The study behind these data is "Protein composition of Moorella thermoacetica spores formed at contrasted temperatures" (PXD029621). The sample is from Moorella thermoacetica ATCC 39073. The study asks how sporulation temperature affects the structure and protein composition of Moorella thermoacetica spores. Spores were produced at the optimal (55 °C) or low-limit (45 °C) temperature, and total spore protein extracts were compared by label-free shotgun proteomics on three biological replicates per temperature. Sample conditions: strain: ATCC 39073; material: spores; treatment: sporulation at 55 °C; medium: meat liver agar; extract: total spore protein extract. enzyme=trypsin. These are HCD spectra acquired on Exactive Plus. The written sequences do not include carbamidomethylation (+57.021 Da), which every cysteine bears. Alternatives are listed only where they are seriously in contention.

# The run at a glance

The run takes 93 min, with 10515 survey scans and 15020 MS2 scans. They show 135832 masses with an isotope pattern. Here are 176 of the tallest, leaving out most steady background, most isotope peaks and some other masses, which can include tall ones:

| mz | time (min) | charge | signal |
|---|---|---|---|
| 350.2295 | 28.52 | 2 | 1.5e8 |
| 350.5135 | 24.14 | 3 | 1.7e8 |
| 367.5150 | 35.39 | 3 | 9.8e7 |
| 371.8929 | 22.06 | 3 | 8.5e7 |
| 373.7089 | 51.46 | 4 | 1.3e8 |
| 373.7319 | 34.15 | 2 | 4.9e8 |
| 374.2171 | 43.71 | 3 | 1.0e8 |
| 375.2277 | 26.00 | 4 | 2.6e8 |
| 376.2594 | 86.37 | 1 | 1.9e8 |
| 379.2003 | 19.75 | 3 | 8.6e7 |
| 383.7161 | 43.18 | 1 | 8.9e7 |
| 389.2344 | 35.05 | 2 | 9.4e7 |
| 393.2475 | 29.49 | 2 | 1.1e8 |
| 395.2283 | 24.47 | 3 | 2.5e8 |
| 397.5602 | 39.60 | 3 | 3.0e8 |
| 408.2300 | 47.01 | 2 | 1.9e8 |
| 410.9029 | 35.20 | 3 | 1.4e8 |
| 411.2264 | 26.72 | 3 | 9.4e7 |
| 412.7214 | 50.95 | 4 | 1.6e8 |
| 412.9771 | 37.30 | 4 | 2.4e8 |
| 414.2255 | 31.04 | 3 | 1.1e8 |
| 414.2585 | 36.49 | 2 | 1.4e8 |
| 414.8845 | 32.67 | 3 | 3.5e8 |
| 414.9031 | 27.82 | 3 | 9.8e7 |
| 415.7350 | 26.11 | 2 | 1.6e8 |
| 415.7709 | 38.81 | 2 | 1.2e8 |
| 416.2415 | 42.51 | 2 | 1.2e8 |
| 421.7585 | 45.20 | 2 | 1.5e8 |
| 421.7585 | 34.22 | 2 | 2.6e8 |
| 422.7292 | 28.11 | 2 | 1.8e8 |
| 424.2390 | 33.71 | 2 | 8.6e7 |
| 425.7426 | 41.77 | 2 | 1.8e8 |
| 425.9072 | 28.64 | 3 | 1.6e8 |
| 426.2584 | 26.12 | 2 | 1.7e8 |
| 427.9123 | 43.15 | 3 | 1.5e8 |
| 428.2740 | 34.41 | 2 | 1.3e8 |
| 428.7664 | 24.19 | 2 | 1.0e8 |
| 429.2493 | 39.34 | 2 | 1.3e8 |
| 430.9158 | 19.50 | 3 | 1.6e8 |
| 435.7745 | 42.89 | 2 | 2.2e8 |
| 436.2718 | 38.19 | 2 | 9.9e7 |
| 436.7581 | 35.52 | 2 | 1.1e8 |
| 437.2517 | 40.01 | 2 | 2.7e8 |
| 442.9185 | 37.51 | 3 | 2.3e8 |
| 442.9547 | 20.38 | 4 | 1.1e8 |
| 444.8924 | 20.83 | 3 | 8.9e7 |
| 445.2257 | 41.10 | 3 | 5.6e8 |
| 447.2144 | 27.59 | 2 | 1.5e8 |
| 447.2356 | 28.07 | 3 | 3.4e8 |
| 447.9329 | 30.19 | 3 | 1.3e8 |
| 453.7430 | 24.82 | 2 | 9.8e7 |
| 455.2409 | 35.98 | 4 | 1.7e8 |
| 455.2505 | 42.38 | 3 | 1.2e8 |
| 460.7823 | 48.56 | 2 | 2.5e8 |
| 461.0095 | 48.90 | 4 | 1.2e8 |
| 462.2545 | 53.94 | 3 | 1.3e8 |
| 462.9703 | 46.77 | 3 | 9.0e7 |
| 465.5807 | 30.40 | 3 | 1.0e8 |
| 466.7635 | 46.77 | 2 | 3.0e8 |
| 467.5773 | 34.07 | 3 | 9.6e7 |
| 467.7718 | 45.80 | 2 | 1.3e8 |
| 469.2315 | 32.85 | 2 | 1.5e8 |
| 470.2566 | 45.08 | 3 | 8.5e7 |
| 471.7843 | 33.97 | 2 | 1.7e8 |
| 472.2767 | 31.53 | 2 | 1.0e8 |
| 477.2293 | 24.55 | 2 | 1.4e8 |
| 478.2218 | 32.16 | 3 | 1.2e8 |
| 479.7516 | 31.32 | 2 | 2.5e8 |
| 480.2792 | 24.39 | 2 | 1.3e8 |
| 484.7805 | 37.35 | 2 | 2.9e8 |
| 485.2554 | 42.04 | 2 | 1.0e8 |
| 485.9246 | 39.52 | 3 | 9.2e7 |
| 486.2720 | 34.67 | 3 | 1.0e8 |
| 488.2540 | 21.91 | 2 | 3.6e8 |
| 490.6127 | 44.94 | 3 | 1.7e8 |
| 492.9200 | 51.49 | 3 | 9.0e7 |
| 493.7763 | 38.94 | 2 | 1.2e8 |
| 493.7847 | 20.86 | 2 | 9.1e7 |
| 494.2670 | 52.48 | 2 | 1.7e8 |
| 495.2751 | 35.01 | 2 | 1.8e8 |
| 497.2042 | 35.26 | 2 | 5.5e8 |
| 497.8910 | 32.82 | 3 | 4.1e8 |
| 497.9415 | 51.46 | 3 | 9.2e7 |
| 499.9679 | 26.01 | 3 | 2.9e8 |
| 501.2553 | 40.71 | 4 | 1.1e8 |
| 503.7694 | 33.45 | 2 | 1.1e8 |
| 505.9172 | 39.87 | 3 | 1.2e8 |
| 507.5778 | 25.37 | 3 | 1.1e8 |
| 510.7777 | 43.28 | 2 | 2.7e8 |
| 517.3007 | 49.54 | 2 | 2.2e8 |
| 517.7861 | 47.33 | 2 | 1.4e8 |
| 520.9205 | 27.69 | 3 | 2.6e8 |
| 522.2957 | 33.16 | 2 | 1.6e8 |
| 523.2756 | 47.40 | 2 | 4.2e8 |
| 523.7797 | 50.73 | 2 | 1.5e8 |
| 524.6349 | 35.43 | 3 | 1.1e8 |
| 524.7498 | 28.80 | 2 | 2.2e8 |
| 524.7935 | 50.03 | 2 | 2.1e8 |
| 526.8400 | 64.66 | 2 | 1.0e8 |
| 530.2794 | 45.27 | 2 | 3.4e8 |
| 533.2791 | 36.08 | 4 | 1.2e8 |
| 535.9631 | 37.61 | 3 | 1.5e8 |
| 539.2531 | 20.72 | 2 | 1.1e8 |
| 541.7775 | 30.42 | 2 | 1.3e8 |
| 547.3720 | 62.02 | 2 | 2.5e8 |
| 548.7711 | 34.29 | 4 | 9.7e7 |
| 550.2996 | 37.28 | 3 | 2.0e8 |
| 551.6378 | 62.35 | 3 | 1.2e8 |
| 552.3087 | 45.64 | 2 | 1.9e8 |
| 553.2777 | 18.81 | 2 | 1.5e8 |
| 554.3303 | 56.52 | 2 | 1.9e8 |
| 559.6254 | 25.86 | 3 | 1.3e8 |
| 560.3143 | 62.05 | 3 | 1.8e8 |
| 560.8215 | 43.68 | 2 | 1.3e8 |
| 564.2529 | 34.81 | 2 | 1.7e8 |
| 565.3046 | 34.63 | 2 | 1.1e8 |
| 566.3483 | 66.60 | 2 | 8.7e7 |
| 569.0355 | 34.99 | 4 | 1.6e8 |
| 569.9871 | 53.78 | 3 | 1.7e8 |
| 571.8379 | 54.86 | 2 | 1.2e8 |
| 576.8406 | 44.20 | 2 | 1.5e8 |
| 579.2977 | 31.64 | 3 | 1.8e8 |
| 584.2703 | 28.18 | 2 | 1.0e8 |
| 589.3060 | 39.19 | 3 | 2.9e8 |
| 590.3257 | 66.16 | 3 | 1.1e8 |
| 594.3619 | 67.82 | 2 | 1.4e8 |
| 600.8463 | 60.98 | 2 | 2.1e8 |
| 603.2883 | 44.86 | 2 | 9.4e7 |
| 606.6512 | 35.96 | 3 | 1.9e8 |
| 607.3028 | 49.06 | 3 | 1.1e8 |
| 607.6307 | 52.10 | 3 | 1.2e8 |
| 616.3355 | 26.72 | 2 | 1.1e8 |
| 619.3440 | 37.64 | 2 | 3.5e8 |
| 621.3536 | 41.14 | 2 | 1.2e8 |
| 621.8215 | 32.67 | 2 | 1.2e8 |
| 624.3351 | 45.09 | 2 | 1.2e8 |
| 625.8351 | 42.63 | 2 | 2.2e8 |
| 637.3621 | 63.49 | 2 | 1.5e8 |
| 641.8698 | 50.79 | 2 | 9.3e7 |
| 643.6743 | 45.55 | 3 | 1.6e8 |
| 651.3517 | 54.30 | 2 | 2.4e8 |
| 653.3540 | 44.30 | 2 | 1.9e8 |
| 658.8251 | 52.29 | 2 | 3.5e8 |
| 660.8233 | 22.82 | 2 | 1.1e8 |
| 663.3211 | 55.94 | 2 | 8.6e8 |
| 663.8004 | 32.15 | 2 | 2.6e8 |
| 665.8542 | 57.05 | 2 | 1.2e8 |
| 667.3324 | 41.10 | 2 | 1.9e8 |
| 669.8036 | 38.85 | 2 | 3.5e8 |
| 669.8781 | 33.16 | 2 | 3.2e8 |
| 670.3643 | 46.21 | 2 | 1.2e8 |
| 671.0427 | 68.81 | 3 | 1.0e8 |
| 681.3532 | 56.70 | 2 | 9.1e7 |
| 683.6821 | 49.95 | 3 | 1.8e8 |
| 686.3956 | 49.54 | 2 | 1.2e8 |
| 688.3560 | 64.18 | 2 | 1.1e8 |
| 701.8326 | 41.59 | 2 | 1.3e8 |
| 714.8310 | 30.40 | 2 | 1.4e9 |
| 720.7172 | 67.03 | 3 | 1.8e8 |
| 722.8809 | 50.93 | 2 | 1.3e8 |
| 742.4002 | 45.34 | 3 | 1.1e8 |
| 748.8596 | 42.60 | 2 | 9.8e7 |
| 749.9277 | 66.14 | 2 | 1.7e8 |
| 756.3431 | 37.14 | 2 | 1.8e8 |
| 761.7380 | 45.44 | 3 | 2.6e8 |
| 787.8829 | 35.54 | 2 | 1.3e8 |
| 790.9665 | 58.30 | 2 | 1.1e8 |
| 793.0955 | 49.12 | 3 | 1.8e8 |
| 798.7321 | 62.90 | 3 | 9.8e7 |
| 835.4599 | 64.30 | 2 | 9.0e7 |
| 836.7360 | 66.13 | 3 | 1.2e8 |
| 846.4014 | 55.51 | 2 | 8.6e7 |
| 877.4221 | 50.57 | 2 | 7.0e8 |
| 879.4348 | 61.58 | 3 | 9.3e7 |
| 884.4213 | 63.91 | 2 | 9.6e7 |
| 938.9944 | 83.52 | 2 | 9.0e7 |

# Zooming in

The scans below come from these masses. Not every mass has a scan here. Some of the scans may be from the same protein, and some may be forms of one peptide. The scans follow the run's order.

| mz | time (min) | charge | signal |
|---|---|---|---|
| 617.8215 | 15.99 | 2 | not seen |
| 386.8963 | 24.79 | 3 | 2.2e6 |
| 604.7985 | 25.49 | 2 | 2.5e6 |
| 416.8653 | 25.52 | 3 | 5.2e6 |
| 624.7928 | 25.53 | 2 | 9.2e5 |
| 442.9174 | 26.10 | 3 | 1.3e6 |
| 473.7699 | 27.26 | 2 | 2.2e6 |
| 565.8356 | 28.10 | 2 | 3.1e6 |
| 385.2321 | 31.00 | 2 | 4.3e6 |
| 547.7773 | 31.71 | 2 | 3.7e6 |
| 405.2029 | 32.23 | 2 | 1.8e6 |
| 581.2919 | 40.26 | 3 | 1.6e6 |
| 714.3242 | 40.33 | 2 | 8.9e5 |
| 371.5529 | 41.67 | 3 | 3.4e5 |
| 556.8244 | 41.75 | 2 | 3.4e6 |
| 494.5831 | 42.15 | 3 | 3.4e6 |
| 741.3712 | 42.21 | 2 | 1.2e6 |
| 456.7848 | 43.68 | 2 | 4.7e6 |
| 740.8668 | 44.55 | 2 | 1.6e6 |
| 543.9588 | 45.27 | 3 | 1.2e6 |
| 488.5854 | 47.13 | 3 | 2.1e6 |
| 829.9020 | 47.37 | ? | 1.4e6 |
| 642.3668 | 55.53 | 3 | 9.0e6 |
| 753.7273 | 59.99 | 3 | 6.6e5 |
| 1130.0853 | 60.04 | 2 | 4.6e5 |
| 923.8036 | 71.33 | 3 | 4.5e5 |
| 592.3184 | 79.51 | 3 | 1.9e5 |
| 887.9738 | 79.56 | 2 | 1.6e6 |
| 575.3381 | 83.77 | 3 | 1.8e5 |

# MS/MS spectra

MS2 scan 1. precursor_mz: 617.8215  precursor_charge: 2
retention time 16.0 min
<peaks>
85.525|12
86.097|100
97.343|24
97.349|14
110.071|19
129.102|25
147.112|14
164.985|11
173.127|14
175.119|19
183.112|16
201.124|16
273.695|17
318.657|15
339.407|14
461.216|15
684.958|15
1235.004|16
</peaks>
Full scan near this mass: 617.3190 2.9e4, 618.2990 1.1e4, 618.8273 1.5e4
Putative IDs: no confident match

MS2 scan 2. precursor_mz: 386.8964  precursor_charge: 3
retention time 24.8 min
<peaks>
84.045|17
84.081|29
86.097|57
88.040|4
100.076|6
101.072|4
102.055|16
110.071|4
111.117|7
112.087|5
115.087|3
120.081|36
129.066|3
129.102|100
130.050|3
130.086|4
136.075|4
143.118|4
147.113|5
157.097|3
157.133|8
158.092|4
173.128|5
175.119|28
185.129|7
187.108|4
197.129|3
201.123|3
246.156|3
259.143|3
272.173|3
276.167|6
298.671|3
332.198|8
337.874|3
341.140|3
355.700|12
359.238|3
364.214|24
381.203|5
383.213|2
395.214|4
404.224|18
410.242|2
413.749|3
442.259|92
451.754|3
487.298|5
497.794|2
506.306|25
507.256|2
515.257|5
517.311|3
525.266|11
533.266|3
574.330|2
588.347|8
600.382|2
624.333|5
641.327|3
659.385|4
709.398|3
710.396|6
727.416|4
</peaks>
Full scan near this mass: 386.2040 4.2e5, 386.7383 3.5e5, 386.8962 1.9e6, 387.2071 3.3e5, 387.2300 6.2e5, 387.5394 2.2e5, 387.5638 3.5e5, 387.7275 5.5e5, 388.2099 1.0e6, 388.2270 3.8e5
Putative IDs:
1. FKGVPGRLER | confident, 99%
Source protein: UDP-N-acetylmuramoyl-L-alanyl-D-glutamate--2,6-diaminopimelate ligase (murE, Q2RK84)
Marked peaks: [(84.045, "immonium E-H2O"), (84.081, "immonium K-NH3"), (86.097, "immonium L/I"), (102.055, "immonium E"), (112.087, "immonium R-NH3"), (120.081, "immonium F"), (129.102, "internal GV-CO"), (157.097, "internal GV"), (158.092, "y1-NH3"), (175.119, "y1"), (197.129, "internal VP"), (259.143, "b2-NH3"), (276.167, "b2"), (337.874, "y9+++"), (355.700, "y6-NH3++"), (364.214, "y6++"), (413.749, "y7++"), (442.259, "y8++"), (497.794, "y9-NH3++"), (506.306, "y9++"), (710.396, "y6-NH3"), (727.416, "y6")]

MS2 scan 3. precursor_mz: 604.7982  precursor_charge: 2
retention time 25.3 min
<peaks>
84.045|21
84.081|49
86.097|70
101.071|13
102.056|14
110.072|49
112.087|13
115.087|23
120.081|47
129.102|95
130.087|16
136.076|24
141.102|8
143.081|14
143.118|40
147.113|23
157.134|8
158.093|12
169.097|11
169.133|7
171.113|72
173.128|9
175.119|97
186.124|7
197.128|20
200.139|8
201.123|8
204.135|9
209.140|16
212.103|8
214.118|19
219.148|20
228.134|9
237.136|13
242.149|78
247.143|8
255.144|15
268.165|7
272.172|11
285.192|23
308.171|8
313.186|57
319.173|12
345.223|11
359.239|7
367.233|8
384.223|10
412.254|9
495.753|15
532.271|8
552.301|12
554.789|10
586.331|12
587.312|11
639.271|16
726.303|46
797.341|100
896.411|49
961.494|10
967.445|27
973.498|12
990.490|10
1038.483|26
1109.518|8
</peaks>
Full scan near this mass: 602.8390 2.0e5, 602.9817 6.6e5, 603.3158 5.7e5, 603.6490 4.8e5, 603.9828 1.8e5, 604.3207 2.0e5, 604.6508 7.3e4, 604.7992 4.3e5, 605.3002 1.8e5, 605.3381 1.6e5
Putative IDs:
1. VAAAVASGEYDR | confident, 99%
Source protein: Ribose-5-phosphate isomerase (Moth_2392, Q2RFW5)
Marked peaks: [(84.045, "immonium E-H2O"), (102.056, "immonium E"), (112.087, "immonium R-NH3"), (115.087, "internal AA-CO"), (136.076, "immonium Y"), (143.081, "internal AA"), (143.118, "a2"), (158.093, "y1-NH3"), (171.113, "b2"), (175.119, "y1"), (214.118, "internal AAA"), (242.149, "b3"), (285.192, "a4"), (313.186, "b4"), (412.254, "b5"), (639.271, "y5"), (726.303, "y6"), (797.341, "y7"), (896.411, "y8"), (967.445, "y9"), (1038.483, "y10"), (1109.518, "y11")]

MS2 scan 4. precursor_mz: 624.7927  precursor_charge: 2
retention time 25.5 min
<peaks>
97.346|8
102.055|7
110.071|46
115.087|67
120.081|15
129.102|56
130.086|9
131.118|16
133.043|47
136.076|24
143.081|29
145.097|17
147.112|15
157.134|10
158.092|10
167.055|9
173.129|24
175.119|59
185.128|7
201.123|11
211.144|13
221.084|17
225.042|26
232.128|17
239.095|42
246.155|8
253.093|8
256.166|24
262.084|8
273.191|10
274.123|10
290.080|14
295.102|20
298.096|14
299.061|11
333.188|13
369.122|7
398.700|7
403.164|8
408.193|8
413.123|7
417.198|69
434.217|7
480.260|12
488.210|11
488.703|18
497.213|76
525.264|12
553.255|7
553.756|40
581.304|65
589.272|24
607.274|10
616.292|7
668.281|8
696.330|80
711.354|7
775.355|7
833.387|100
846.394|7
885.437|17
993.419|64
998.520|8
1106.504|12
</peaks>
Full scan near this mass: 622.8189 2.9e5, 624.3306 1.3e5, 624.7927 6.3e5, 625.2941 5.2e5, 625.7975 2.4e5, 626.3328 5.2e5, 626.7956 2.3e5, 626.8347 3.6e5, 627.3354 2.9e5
Putative IDs:
1. AALCHDTFSAR | confident, 99%
Source protein: Ribose-5-phosphate isomerase (Moth_2392, Q2RFW5)
Marked peaks: [(110.071, "immonium H"), (115.087, "a2"), (120.081, "immonium F"), (133.043, "immonium C(cam)"), (143.081, "b2"), (157.134, "internal AL-CO"), (158.092, "y1-NH3"), (175.119, "y1"), (185.128, "internal AL"), (246.155, "y2"), (253.093, "internal HD"), (256.166, "b3"), (274.123, "internal LC"), (298.096, "internal CH"), (333.188, "y3"), (408.193, "y7-H2O++"), (413.123, "internal CHD"), (417.198, "y7++"), (480.260, "y4"), (488.210, "y8-H2O++"), (488.703, "y8-NH3++"), (497.213, "y8++"), (525.264, "a5"), (553.255, "b5"), (553.756, "y9++"), (581.304, "y5"), (589.272, "y10++"), (668.281, "b6"), (696.330, "y6"), (833.387, "y7"), (993.419, "y8"), (1106.504, "y9")]

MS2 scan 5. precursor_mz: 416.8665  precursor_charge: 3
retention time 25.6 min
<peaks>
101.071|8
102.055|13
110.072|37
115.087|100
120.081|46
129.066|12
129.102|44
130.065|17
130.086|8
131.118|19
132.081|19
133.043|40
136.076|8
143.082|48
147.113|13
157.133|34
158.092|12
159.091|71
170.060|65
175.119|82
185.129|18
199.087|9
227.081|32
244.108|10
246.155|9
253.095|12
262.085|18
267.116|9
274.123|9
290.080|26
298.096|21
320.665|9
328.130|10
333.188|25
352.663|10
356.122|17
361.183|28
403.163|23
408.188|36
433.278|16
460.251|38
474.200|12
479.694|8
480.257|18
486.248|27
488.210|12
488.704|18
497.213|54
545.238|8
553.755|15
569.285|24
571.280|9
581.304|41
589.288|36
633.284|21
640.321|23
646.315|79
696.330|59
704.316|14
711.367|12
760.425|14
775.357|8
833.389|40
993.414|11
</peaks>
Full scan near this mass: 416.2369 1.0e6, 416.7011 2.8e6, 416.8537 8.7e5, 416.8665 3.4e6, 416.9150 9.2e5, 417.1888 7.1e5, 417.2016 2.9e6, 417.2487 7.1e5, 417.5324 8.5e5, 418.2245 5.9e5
The same neutral mass as scan 4, at another charge and at about the same time. The peaks in common include scan 4's y3, y4, y5, y6, y7, y8, y8++ and y9++.
Putative IDs:
1. AALCHDTFSAR | confident, 99%
Source protein: Ribose-5-phosphate isomerase (Moth_2392, Q2RFW5)
Marked peaks: [(110.072, "immonium H"), (115.087, "a2"), (120.081, "immonium F"), (133.043, "immonium C(cam)"), (143.082, "b2"), (157.133, "internal AL-CO"), (158.092, "y1-NH3"), (175.119, "y1"), (185.129, "internal AL"), (246.155, "y2"), (253.095, "internal HD"), (274.123, "internal LC"), (298.096, "internal CH"), (333.188, "y3"), (408.188, "y7-H2O++"), (480.257, "y4"), (488.210, "y8-H2O++"), (488.704, "y8-NH3++"), (497.213, "y8++"), (545.238, "y9-NH3++"), (553.755, "y9++"), (581.304, "y5"), (696.330, "y6"), (833.389, "y7"), (993.414, "y8")]

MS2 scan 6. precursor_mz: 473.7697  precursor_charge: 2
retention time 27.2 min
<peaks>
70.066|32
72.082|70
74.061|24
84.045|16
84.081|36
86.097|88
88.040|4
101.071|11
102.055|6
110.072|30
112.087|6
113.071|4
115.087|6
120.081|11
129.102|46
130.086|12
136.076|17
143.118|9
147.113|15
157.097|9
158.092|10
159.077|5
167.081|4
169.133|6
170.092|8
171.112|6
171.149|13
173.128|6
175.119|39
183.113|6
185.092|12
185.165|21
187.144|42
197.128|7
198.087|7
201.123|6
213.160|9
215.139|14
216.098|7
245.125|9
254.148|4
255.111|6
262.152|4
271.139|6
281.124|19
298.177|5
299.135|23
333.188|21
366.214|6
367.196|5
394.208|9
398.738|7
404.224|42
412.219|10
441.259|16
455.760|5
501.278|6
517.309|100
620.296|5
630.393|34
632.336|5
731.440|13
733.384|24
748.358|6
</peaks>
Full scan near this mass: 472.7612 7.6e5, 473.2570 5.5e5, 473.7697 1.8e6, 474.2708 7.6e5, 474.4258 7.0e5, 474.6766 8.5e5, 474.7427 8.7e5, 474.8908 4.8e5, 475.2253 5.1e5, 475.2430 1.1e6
Putative IDs:
1. GGTTILAGTR | confident, 99%
Source protein: ABC transporter related protein (Moth_0069, Q2RMD1)
Marked peaks: [(74.061, "immonium T"), (86.097, "immonium L/I"), (112.087, "immonium R-NH3"), (158.092, "y1-NH3"), (175.119, "y1"), (198.087, "b3-H2O"), (216.098, "b3"), (299.135, "b4-H2O"), (333.188, "y3"), (404.224, "y4"), (412.219, "b5-H2O"), (517.309, "y5"), (630.393, "y6"), (731.440, "y7")]

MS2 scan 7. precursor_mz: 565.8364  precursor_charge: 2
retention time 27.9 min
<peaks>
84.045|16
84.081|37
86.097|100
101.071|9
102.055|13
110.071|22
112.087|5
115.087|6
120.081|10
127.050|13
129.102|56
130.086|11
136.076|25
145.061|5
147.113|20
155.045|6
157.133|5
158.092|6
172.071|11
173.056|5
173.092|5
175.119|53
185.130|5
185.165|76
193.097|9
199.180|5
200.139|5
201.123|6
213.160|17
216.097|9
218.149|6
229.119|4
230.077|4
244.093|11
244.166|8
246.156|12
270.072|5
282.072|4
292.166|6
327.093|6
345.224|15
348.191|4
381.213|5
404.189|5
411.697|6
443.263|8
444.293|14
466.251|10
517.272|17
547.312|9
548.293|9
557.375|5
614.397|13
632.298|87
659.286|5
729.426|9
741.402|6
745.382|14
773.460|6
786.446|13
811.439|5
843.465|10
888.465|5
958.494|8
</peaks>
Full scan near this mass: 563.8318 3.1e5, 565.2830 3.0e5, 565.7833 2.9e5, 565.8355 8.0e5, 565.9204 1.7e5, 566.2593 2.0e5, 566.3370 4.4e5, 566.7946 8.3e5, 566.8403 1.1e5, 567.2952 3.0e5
Putative IDs: no confident match

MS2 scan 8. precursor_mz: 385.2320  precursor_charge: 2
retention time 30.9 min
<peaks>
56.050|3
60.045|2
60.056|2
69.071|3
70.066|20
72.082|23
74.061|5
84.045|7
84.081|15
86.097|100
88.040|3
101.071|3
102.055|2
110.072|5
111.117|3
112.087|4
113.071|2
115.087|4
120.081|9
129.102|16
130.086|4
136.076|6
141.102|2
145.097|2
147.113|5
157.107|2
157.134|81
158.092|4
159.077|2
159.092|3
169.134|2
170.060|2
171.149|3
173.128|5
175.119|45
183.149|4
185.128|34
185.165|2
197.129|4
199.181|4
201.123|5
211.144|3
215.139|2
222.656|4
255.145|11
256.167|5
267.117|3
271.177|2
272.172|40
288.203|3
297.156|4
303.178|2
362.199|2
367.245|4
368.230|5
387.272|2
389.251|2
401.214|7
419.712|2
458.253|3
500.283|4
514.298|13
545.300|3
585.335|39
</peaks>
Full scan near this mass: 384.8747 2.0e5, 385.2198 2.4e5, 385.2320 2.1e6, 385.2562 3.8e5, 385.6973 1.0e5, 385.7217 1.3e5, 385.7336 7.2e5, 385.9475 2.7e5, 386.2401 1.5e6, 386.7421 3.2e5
Putative IDs:
1. ALALEPR | confident, 99%
Source protein: ABC transporter related protein (Moth_0069, Q2RMD1)
Marked peaks: [(70.066, "immonium P"), (84.045, "immonium E-H2O"), (86.097, "immonium L/I"), (102.055, "immonium E"), (112.087, "immonium R-NH3"), (157.107, "y1-H2O"), (157.134, "a2"), (158.092, "y1-NH3"), (175.119, "y1"), (185.128, "b2"), (255.145, "y2-NH3"), (256.167, "b3"), (272.172, "y2"), (401.214, "y3"), (514.298, "y4"), (585.335, "y5")]

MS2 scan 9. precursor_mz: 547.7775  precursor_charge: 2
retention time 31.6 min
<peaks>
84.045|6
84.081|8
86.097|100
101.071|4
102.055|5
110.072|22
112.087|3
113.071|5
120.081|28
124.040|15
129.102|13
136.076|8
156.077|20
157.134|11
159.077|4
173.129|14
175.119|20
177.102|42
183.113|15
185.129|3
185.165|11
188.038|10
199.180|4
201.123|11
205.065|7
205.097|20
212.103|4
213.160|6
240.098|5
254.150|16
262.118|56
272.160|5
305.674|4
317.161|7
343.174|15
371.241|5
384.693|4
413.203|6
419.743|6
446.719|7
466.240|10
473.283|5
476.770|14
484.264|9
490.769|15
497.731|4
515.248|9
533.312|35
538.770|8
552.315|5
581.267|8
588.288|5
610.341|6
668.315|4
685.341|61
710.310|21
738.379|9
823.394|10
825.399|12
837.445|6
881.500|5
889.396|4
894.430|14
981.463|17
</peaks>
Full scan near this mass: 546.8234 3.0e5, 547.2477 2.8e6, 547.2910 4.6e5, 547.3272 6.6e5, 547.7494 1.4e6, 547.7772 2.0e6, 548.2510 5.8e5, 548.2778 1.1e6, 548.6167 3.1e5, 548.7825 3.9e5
Putative IDs:
1. ISAIEDQYR | confident, 99%
Source protein: Ribose-5-phosphate isomerase (Moth_2392, Q2RFW5)
Marked peaks: [(84.045, "immonium E-H2O"), (86.097, "immonium L/I"), (101.071, "immonium Q"), (102.055, "immonium E"), (112.087, "immonium R-NH3"), (136.076, "immonium Y"), (173.129, "a2"), (175.119, "y1"), (183.113, "b2-H2O"), (201.123, "b2"), (254.150, "b3-H2O"), (272.160, "b3"), (466.240, "y3"), (538.770, "precursor-H2O++"), (581.267, "y4"), (710.310, "y5"), (823.394, "y6"), (894.430, "y7"), (981.463, "y8")]
Probably mixed in: GFGM[Oxidation]PFREH (2+, m/z 547.25): y1 156.077, b2 205.097, b3 262.118, y4 588.288, y5 685.341, y7 889.396

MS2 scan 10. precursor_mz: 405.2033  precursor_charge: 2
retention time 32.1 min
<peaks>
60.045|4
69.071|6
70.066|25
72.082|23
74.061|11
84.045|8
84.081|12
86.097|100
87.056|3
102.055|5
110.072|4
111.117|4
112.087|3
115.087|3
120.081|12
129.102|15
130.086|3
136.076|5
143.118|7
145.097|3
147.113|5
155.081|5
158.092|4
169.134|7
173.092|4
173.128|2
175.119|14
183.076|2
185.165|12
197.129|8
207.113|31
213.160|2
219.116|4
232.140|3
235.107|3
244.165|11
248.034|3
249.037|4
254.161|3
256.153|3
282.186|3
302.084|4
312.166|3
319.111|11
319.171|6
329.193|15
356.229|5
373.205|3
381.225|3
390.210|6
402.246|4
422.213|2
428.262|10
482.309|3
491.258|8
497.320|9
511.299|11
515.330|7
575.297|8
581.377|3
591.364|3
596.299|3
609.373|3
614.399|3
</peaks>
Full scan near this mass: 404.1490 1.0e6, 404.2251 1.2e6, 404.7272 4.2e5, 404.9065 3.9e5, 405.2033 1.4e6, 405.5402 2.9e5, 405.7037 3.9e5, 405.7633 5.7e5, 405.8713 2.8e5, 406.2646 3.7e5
Putative IDs:
1. SFM[Oxidation]VPGR | confident, 99%
Source protein: ABC transporter related protein (Moth_0069, Q2RMD1)
Marked peaks: [(60.045, "a1"), (70.066, "immonium P"), (72.082, "immonium V"), (112.087, "immonium R-NH3"), (120.081, "immonium F"), (158.092, "y1-NH3"), (175.119, "y1"), (207.113, "a2"), (232.140, "y2"), (235.107, "b2"), (312.166, "y3-NH3"), (329.193, "y3"), (373.205, "precursor-CH4SO++"), (428.262, "y4"), (511.299, "y5-CH4SO"), (575.297, "y5")]

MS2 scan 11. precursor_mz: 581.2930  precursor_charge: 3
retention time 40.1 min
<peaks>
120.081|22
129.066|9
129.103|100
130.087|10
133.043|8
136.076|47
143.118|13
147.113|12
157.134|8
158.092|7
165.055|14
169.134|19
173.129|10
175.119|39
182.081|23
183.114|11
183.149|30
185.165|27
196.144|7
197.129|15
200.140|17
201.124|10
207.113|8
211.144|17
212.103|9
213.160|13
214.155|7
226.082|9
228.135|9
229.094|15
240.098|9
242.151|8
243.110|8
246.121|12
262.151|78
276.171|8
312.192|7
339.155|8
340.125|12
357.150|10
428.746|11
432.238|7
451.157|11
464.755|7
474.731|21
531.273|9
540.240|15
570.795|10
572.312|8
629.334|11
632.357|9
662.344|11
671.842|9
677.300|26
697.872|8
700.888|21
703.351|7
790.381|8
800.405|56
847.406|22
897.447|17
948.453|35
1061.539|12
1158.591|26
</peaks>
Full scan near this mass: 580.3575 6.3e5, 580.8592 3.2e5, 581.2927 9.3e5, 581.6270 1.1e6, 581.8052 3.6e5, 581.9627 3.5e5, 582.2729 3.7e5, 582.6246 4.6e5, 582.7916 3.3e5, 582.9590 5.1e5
Putative IDs:
1. GGNQQVPLTGLHYDSR | confident, 99%
Source protein: UDP-N-acetylmuramoyl-L-alanyl-D-glutamate--2,6-diaminopimelate ligase (murE, Q2RK84)
Marked peaks: [(136.076, "immonium Y"), (158.092, "y1-NH3"), (175.119, "y1"), (229.094, "b3"), (262.151, "y2"), (312.192, "internal PLT"), (339.155, "y5++"), (340.125, "b4-NH3"), (357.150, "b4"), (474.731, "y8++"), (531.273, "y9++"), (540.240, "y4"), (570.795, "y10-H2O++"), (629.334, "y11++"), (677.300, "y5"), (790.381, "y6"), (847.406, "y7"), (948.453, "y8"), (1061.539, "y9"), (1158.591, "y10")]

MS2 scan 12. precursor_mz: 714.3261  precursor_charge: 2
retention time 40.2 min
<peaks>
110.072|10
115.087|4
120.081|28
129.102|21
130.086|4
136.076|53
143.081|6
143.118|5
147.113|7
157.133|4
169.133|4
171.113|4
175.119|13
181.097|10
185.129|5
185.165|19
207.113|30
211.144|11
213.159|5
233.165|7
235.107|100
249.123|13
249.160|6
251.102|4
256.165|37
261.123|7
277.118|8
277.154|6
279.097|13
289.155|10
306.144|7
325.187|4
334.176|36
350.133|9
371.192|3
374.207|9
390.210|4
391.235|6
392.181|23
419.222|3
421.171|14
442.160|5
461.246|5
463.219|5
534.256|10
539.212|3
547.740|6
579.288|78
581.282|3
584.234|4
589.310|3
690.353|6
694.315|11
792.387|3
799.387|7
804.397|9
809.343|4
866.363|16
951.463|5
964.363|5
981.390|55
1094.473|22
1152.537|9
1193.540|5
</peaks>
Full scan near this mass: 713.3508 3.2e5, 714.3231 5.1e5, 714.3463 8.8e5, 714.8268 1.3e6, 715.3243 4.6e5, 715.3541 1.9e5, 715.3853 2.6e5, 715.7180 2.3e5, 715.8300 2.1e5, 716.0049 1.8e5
Putative IDs:
1. YAVIN[Deamidated]GDDPYGSR | confident, 99%
Source protein: UDP-N-acetylmuramoyl-L-alanyl-D-glutamate--2,6-diaminopimelate ligase (murE, Q2RK84)
Marked peaks: [(136.076, "immonium Y"), (143.118, "internal AV-CO"), (171.113, "internal AV"), (175.119, "y1"), (185.165, "internal VI-CO"), (207.113, "a2"), (213.159, "internal VI"), (235.107, "b2"), (261.123, "internal PY"), (334.176, "b3"), (547.740, "y10++"), (579.288, "y5"), (694.315, "y6"), (809.343, "y7"), (866.363, "y8"), (964.363, "y9-NH3"), (981.390, "y9"), (1094.473, "y10"), (1193.540, "y11")]

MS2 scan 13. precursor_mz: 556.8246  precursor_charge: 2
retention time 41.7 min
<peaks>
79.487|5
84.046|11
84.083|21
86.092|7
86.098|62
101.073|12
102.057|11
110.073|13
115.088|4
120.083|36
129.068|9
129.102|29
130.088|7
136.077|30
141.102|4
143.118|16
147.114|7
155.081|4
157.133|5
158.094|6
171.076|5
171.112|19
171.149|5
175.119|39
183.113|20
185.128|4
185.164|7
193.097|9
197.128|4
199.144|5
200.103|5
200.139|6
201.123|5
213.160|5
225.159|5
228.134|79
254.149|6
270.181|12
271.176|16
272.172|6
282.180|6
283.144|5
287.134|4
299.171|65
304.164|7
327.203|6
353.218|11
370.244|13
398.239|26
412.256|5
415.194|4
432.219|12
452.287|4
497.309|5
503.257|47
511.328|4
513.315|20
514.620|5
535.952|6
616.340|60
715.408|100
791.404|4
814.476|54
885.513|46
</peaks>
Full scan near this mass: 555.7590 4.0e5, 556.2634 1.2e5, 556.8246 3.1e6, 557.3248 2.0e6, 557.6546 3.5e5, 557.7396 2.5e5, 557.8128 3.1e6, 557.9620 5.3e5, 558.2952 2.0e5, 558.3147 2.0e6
Putative IDs:
1. GAVAVVLAQER | confident, 99%
Source protein: UDP-N-acetylmuramoyl-L-alanyl-D-glutamate--2,6-diaminopimelate ligase (murE, Q2RK84)
Marked peaks: [(86.098, "immonium L/I"), (101.073, "a2"), (129.068, "b2"), (143.118, "internal AV-CO"), (157.133, "internal LA-CO"), (158.094, "y1-NH3"), (171.112, "internal AV"), (171.149, "internal VV-CO"), (175.119, "y1"), (185.128, "internal LA"), (185.164, "internal VL-CO"), (199.144, "internal VV"), (200.103, "internal AQ"), (200.139, "a3"), (213.160, "internal VL"), (228.134, "b3"), (270.181, "internal VAV"), (271.176, "a4"), (287.134, "y2-NH3"), (299.171, "b4"), (304.164, "y2"), (370.244, "a5"), (398.239, "b5"), (412.256, "internal VLAQ"), (415.194, "y3-NH3"), (432.219, "y3"), (497.309, "b6"), (503.257, "y4"), (616.340, "y5"), (715.408, "y6"), (814.476, "y7"), (885.513, "y8")]

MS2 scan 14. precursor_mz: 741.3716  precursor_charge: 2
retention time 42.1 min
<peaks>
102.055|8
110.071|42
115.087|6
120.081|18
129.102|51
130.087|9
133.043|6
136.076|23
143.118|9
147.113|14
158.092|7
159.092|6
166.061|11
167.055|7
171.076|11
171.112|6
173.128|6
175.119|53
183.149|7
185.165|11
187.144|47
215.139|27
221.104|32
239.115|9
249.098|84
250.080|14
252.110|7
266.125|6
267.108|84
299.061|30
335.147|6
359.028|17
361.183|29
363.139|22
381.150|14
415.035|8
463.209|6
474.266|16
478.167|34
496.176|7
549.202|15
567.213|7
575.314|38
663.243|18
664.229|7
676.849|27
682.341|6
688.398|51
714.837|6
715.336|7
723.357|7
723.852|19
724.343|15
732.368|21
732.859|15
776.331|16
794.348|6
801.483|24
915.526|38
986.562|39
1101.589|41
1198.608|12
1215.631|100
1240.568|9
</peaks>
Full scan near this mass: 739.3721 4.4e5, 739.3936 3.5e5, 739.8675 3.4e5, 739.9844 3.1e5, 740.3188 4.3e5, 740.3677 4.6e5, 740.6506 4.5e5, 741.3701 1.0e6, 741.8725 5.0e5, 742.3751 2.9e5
Putative IDs:
1. EHNDANILTLGER | confident, 99%
Source protein: Ribose-5-phosphate isomerase (Moth_2392, Q2RFW5)
Marked peaks: [(102.055, "a1"), (110.071, "immonium H"), (143.118, "internal LG-CO"), (158.092, "y1-NH3"), (171.112, "internal LG"), (175.119, "y1"), (187.144, "internal LT-CO"), (215.139, "internal LT"), (239.115, "a2"), (249.098, "b2-H2O"), (252.110, "internal HN"), (267.108, "b2"), (361.183, "y3"), (363.139, "b3-H2O"), (381.150, "b3"), (474.266, "y4"), (478.167, "b4-H2O"), (496.176, "b4"), (549.202, "b5-H2O"), (567.213, "b5"), (575.314, "y5"), (663.243, "b6-H2O"), (664.229, "b6-NH3"), (676.849, "y12++"), (688.398, "y6"), (732.368, "precursor-H2O++"), (732.859, "precursor-NH3++"), (776.331, "b7-H2O"), (794.348, "b7"), (801.483, "y7"), (915.526, "y8"), (986.562, "y9"), (1101.589, "y10"), (1198.608, "y11-NH3"), (1215.631, "y11")]

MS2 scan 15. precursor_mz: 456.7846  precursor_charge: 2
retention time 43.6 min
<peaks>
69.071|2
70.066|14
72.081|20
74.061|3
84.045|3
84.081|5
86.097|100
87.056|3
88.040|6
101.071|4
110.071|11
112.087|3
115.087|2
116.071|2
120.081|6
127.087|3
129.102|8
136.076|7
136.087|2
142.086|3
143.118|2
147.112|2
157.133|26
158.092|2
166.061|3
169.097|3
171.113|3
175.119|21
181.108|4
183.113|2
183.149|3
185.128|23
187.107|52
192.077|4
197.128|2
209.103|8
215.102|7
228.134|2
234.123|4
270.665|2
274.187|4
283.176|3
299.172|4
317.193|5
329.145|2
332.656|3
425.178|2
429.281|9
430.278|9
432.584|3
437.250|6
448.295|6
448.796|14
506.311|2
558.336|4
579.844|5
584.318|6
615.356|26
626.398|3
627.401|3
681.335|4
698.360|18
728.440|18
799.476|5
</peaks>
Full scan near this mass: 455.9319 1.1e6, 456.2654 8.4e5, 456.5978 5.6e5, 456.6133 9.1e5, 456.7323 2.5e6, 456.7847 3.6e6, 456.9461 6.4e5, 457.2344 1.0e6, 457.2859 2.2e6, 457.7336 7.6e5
Putative IDs:
1. LALGQLAAR | confident, 99%
Source protein: UDP-N-acetylmuramoyl-L-alanyl-D-glutamate--2,6-diaminopimelate ligase (murE, Q2RK84)
Marked peaks: [(84.045, "immonium Q-NH3"), (86.097, "immonium L/I"), (101.071, "immonium Q"), (112.087, "immonium R-NH3"), (143.118, "internal LG-CO"), (157.133, "a2"), (158.092, "y1-NH3"), (171.113, "internal LG"), (175.119, "y1"), (185.128, "b2"), (299.172, "internal LGQ"), (317.193, "y3"), (430.278, "y4"), (558.336, "y5"), (615.356, "y6"), (728.440, "y7"), (799.476, "y8")]
Probably mixed in: DVNFYVR (2+, m/z 456.73): b2 215.102, y2 274.187, b3 329.145, y3 437.250, y4 584.318, y5 698.360

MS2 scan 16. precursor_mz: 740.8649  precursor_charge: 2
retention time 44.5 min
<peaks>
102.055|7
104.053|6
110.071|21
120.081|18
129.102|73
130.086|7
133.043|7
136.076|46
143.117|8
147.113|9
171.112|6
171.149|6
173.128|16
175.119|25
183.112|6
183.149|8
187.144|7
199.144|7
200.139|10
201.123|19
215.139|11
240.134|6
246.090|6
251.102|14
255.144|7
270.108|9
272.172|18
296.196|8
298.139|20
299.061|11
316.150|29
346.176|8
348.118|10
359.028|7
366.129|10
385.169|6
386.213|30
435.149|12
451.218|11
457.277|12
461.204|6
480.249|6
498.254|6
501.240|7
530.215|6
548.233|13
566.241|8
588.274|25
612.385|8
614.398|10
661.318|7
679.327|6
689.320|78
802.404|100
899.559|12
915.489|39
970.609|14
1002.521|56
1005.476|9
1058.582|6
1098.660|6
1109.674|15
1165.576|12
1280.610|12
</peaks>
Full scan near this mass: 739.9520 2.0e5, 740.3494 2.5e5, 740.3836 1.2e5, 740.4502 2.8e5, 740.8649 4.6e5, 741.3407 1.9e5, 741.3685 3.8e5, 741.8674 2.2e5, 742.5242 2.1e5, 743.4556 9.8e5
Putative IDs:
1. LSDYSIITSDNPR | confident, 99%
Source protein: UDP-N-acetylmuramoyl-L-alanyl-D-glutamate--2,6-diaminopimelate ligase (murE, Q2RK84)
Marked peaks: [(136.076, "immonium Y"), (173.128, "a2"), (175.119, "y1"), (183.112, "b2-H2O"), (187.144, "internal IT-CO"), (201.123, "b2"), (215.139, "internal IT"), (251.102, "internal YS"), (255.144, "y2-NH3"), (272.172, "y2"), (298.139, "b3-H2O"), (316.150, "b3"), (348.118, "internal SDY-H2O"), (366.129, "internal SDY"), (386.213, "y3"), (461.204, "b4-H2O"), (501.240, "y4"), (548.233, "b5-H2O"), (566.241, "b5"), (588.274, "y5"), (661.318, "b6-H2O"), (679.327, "b6"), (689.320, "y6"), (802.404, "y7"), (915.489, "y8"), (1002.521, "y9"), (1165.576, "y10"), (1280.610, "y11")]

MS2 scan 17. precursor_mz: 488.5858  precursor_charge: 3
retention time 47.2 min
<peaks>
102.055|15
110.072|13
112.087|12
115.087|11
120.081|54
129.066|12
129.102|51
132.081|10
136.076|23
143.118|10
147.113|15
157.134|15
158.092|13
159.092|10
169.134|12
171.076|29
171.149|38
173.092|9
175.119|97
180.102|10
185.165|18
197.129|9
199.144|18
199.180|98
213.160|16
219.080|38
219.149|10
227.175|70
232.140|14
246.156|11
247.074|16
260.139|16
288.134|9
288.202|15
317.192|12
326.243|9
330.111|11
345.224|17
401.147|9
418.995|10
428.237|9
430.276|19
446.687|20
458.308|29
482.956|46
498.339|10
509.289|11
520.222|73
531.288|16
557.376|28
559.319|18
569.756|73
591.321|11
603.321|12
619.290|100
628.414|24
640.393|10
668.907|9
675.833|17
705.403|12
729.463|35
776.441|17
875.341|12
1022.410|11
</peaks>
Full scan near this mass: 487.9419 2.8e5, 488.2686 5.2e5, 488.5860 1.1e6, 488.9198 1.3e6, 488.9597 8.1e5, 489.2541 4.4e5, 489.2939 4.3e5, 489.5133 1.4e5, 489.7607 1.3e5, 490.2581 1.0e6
Putative IDs:
1. LLVVFGCGGDRDR | confident, 99%
Source protein: UDP-N-acetylmuramoyl-L-alanyl-D-glutamate--2,6-diaminopimelate ligase (murE, Q2RK84)
Marked peaks: [(112.087, "immonium R-NH3"), (120.081, "immonium F"), (158.092, "y1-NH3"), (171.149, "internal VV-CO"), (175.119, "y1"), (185.165, "internal LV-CO"), (199.144, "internal VV"), (199.180, "a2"), (213.160, "internal LV"), (227.175, "b2"), (326.243, "b3"), (428.237, "y3-H2O"), (446.687, "y8++"), (520.222, "y9++"), (569.756, "y10++"), (619.290, "y11++"), (675.833, "y12++"), (875.341, "y8-NH3"), (1022.410, "y9-NH3")]

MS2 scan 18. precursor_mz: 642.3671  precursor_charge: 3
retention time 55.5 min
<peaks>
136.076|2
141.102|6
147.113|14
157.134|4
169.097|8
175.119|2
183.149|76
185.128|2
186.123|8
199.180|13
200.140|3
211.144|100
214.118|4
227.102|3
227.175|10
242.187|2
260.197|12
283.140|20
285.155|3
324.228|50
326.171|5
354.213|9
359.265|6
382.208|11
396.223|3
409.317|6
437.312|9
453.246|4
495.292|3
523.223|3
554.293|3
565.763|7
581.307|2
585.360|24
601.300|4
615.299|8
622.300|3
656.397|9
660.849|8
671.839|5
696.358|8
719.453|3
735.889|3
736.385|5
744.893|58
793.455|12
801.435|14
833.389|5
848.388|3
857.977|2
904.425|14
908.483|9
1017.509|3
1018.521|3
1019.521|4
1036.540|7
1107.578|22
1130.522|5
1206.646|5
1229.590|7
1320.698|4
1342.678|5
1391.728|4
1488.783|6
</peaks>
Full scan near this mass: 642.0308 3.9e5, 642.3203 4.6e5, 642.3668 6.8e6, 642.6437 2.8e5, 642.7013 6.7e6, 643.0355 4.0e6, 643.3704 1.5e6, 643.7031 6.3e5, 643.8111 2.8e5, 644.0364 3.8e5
Putative IDs: unidentified

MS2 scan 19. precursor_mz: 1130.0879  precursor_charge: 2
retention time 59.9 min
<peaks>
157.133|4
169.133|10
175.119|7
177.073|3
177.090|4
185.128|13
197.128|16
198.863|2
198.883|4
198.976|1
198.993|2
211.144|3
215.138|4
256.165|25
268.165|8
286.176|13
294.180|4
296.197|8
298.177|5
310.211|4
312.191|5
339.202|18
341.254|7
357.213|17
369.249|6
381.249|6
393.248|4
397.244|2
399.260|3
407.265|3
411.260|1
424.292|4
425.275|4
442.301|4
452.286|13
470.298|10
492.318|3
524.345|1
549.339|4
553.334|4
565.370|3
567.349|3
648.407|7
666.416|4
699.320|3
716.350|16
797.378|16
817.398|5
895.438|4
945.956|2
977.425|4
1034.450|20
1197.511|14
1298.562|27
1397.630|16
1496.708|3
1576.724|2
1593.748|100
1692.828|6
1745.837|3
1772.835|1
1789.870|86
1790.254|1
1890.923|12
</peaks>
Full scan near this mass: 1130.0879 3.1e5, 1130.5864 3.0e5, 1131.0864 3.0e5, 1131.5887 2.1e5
Putative IDs:
1. LAALTPVPVVTYGCTPGCQVR | confident, 99%
Source protein: UDP-N-acetylmuramoyl-L-alanyl-D-glutamate--2,6-diaminopimelate ligase (murE, Q2RK84)
Marked peaks: [(157.133, "a2"), (169.133, "internal PV-CO"), (175.119, "y1"), (185.128, "b2"), (197.128, "internal PV"), (215.138, "internal LT"), (256.165, "b3"), (268.165, "internal ALT-H2O"), (286.176, "internal ALT"), (294.180, "internal PVP"), (296.197, "internal VPV"), (298.177, "internal TPV"), (312.191, "internal LTP"), (341.254, "a4"), (357.213, "internal AALT"), (369.249, "b4"), (393.248, "internal PVPV"), (397.244, "internal PVVT"), (411.260, "internal LTPV"), (442.301, "a5"), (452.286, "b5-H2O"), (470.298, "b5"), (492.318, "internal PVPVV"), (549.339, "b6-H2O"), (567.349, "b6"), (648.407, "b7-H2O"), (666.416, "b7"), (699.320, "y12++"), (716.350, "y6"), (797.378, "y14++"), (817.398, "y7"), (895.438, "y16++"), (945.956, "y17++"), (977.425, "y8"), (1034.450, "y9"), (1197.511, "y10"), (1298.562, "y11"), (1397.630, "y12"), (1496.708, "y13"), (1576.724, "y14-NH3"), (1593.748, "y14"), (1692.828, "y15"), (1772.835, "y16-NH3"), (1789.870, "y16"), (1890.923, "y17")]

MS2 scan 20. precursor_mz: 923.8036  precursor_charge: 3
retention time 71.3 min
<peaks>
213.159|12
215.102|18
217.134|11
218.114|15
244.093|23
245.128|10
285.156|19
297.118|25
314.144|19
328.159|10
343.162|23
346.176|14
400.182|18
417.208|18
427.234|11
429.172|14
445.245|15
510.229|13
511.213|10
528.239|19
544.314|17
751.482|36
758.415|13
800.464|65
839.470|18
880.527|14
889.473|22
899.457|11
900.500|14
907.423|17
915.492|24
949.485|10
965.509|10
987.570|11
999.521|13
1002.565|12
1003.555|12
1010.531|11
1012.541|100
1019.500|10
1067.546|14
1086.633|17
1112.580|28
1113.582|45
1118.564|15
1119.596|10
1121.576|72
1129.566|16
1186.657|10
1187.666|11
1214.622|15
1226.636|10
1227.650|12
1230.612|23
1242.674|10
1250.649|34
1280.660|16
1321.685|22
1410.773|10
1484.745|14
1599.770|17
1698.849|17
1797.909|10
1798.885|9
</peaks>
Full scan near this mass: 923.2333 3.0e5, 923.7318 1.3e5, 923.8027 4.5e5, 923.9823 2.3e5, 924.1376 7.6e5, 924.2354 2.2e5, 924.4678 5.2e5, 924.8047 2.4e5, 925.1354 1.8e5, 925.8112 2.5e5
Putative IDs:
1. VDQGQPFTVVVDYAHTPDGLENVLR | confident, 99%
Source protein: UDP-N-acetylmuramoyl-L-alanyl-D-glutamate--2,6-diaminopimelate ligase (murE, Q2RK84)
Marked peaks: [(213.159, "internal VL"), (215.102, "b2"), (217.134, "internal PF-CO"), (244.093, "internal DQ"), (245.128, "internal PF"), (314.144, "internal QGQ"), (343.162, "b3"), (346.176, "internal PFT"), (400.182, "b4"), (429.172, "internal DQGQ"), (445.245, "internal PFTV"), (510.229, "b5-H2O"), (511.213, "b5-NH3"), (528.239, "b5"), (544.314, "internal PFTVV"), (800.464, "y7"), (899.457, "y16++"), (915.492, "y8"), (999.521, "y18++"), (1012.541, "y9"), (1112.580, "y20-H2O++"), (1113.582, "y10"), (1121.576, "y20++"), (1250.649, "y11"), (1321.685, "y12"), (1484.745, "y13"), (1599.770, "y14"), (1698.849, "y15"), (1797.909, "y16")]

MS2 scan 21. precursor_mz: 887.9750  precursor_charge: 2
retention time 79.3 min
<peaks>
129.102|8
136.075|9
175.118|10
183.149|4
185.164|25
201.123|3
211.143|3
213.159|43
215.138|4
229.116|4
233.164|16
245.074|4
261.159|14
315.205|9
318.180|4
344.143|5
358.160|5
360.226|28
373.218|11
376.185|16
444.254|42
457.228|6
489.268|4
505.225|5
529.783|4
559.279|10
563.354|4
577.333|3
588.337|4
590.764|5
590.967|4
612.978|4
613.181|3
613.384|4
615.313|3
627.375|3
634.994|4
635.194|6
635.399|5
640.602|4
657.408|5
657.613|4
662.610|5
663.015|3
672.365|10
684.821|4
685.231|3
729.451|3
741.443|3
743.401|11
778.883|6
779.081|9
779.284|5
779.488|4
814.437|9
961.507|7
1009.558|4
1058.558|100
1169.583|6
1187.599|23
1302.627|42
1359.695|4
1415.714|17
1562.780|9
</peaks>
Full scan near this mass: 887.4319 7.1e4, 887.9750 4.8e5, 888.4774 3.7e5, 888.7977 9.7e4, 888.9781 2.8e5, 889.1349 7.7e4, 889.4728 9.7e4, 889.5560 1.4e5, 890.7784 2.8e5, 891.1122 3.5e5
Putative IDs:
1. VLFLDEPFAALDAPTR | confident, 99%
Source protein: ABC transporter related protein (Moth_0069, Q2RMD1)
Marked peaks: [(175.118, "y1"), (185.164, "a2"), (201.123, "internal LD-CO"), (213.159, "b2"), (229.116, "internal LD"), (233.164, "internal LF-CO"), (245.074, "internal DE"), (261.159, "internal LF"), (358.160, "internal LDE"), (360.226, "b3"), (373.218, "y3"), (376.185, "internal FLD"), (444.254, "y4"), (489.268, "internal LFLD"), (505.225, "internal FLDE"), (529.783, "y10++"), (559.279, "y5"), (588.337, "b5"), (615.313, "internal PFAALD"), (672.365, "y6"), (743.401, "y7"), (814.437, "b7"), (961.507, "b8"), (1058.558, "y10"), (1169.583, "y11-H2O"), (1187.599, "y11"), (1302.627, "y12"), (1415.714, "y13"), (1562.780, "y14")]

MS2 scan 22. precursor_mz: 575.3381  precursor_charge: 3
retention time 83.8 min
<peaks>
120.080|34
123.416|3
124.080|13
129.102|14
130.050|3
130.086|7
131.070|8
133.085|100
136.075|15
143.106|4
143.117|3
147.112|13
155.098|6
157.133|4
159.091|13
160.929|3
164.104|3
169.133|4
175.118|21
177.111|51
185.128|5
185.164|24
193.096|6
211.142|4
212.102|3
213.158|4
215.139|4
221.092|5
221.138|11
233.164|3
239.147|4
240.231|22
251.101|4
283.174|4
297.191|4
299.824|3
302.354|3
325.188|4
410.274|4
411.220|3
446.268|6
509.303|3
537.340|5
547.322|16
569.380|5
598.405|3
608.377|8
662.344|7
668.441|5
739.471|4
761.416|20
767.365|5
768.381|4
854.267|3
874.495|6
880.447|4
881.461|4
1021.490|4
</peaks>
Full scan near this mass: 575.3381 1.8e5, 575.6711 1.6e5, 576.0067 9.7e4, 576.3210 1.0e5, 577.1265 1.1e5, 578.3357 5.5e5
Putative IDs:
1. VIGPGLALEIVDTWLK | confident, 99%
Source protein: Ribose-5-phosphate isomerase (Moth_2392, Q2RFW5)
Marked peaks: [(129.102, "y1-H2O"), (130.086, "y1-NH3"), (147.112, "y1"), (159.091, "immonium W"), (185.164, "a2"), (212.102, "internal GPG"), (213.158, "b2"), (325.188, "internal IGPG"), (446.268, "y3"), (537.340, "b6"), (547.322, "y4"), (608.377, "b7"), (662.344, "y5"), (761.416, "y6"), (874.495, "y7")]

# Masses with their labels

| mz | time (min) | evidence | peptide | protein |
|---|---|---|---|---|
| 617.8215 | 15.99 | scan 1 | unlabelled | - |
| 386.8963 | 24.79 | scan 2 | FKGVPGRLER | murE |
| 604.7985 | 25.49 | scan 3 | VAAAVASGEYDR | Ribose-5-phosphate isomerase (Q2RFW5) |
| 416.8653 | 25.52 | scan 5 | AALCHDTFSAR | Ribose-5-phosphate isomerase (Q2RFW5) |
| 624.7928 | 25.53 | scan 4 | AALCHDTFSAR | Ribose-5-phosphate isomerase (Q2RFW5) |
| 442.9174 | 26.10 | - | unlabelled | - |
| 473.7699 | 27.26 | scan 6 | GGTTILAGTR | ABC transporter related protein (Q2RMD1) |
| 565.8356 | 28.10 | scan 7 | unlabelled | - |
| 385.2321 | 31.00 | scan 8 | ALALEPR | ABC transporter related protein (Q2RMD1) |
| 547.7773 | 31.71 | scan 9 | ISAIEDQYR | Ribose-5-phosphate isomerase (Q2RFW5) |
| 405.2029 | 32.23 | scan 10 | SFM[Oxidation]VPGR | ABC transporter related protein (Q2RMD1) |
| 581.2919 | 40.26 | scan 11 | GGNQQVPLTGLHYDSR | murE |
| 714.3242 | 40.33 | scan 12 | YAVIN[Deamidated]GDDPYGSR | murE |
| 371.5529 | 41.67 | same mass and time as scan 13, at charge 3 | GAVAVVLAQER | murE |
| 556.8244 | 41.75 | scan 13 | GAVAVVLAQER | murE |
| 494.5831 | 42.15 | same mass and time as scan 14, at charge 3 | EHNDANILTLGER | Ribose-5-phosphate isomerase (Q2RFW5) |
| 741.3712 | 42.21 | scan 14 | EHNDANILTLGER | Ribose-5-phosphate isomerase (Q2RFW5) |
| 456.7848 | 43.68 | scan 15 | LALGQLAAR | murE |
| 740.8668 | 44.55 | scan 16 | LSDYSIITSDNPR | murE |
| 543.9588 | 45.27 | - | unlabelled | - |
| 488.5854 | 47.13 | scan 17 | LLVVFGCGGDRDR | murE |
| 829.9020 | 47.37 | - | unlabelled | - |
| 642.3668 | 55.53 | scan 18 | unlabelled | - |
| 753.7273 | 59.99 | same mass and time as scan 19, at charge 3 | LAALTPVPVVTYGCTPGCQVR | murE |
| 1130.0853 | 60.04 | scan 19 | LAALTPVPVVTYGCTPGCQVR | murE |
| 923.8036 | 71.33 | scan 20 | VDQGQPFTVVVDYAHTPDGLENVLR | murE |
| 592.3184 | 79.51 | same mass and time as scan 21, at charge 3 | VLFLDEPFAALDAPTR | ABC transporter related protein (Q2RMD1) |
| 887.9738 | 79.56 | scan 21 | VLFLDEPFAALDAPTR | ABC transporter related protein (Q2RMD1) |
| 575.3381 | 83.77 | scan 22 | VIGPGLALEIVDTWLK | Ribose-5-phosphate isomerase (Q2RFW5) |

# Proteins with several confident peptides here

- Scans 2, 11, 12, 13, 15, 16, 17, 19 and 20: 9 peptides of UDP-N-acetylmuramoyl-L-alanyl-D-glutamate--2,6-diaminopimelate ligase (murE, Q2RK84). These scans cover residues 16-31, 60-70, 86-94, 236-269, 330-364, 374-386 and 399-411 of its 499 residues.
- Scans 3, 4, 5, 9, 14 and 22: 5 peptides of Ribose-5-phosphate isomerase (Moth_2392, Q2RFW5). These scans cover residues 67-78, 101-111, 115-143 and 158-166 of its 181 residues.
- Scans 6, 8, 10 and 21: 4 peptides of ABC transporter related protein (Moth_0069, Q2RMD1). These scans cover residues 149-171, 260-269 and 334-340 of its 356 residues.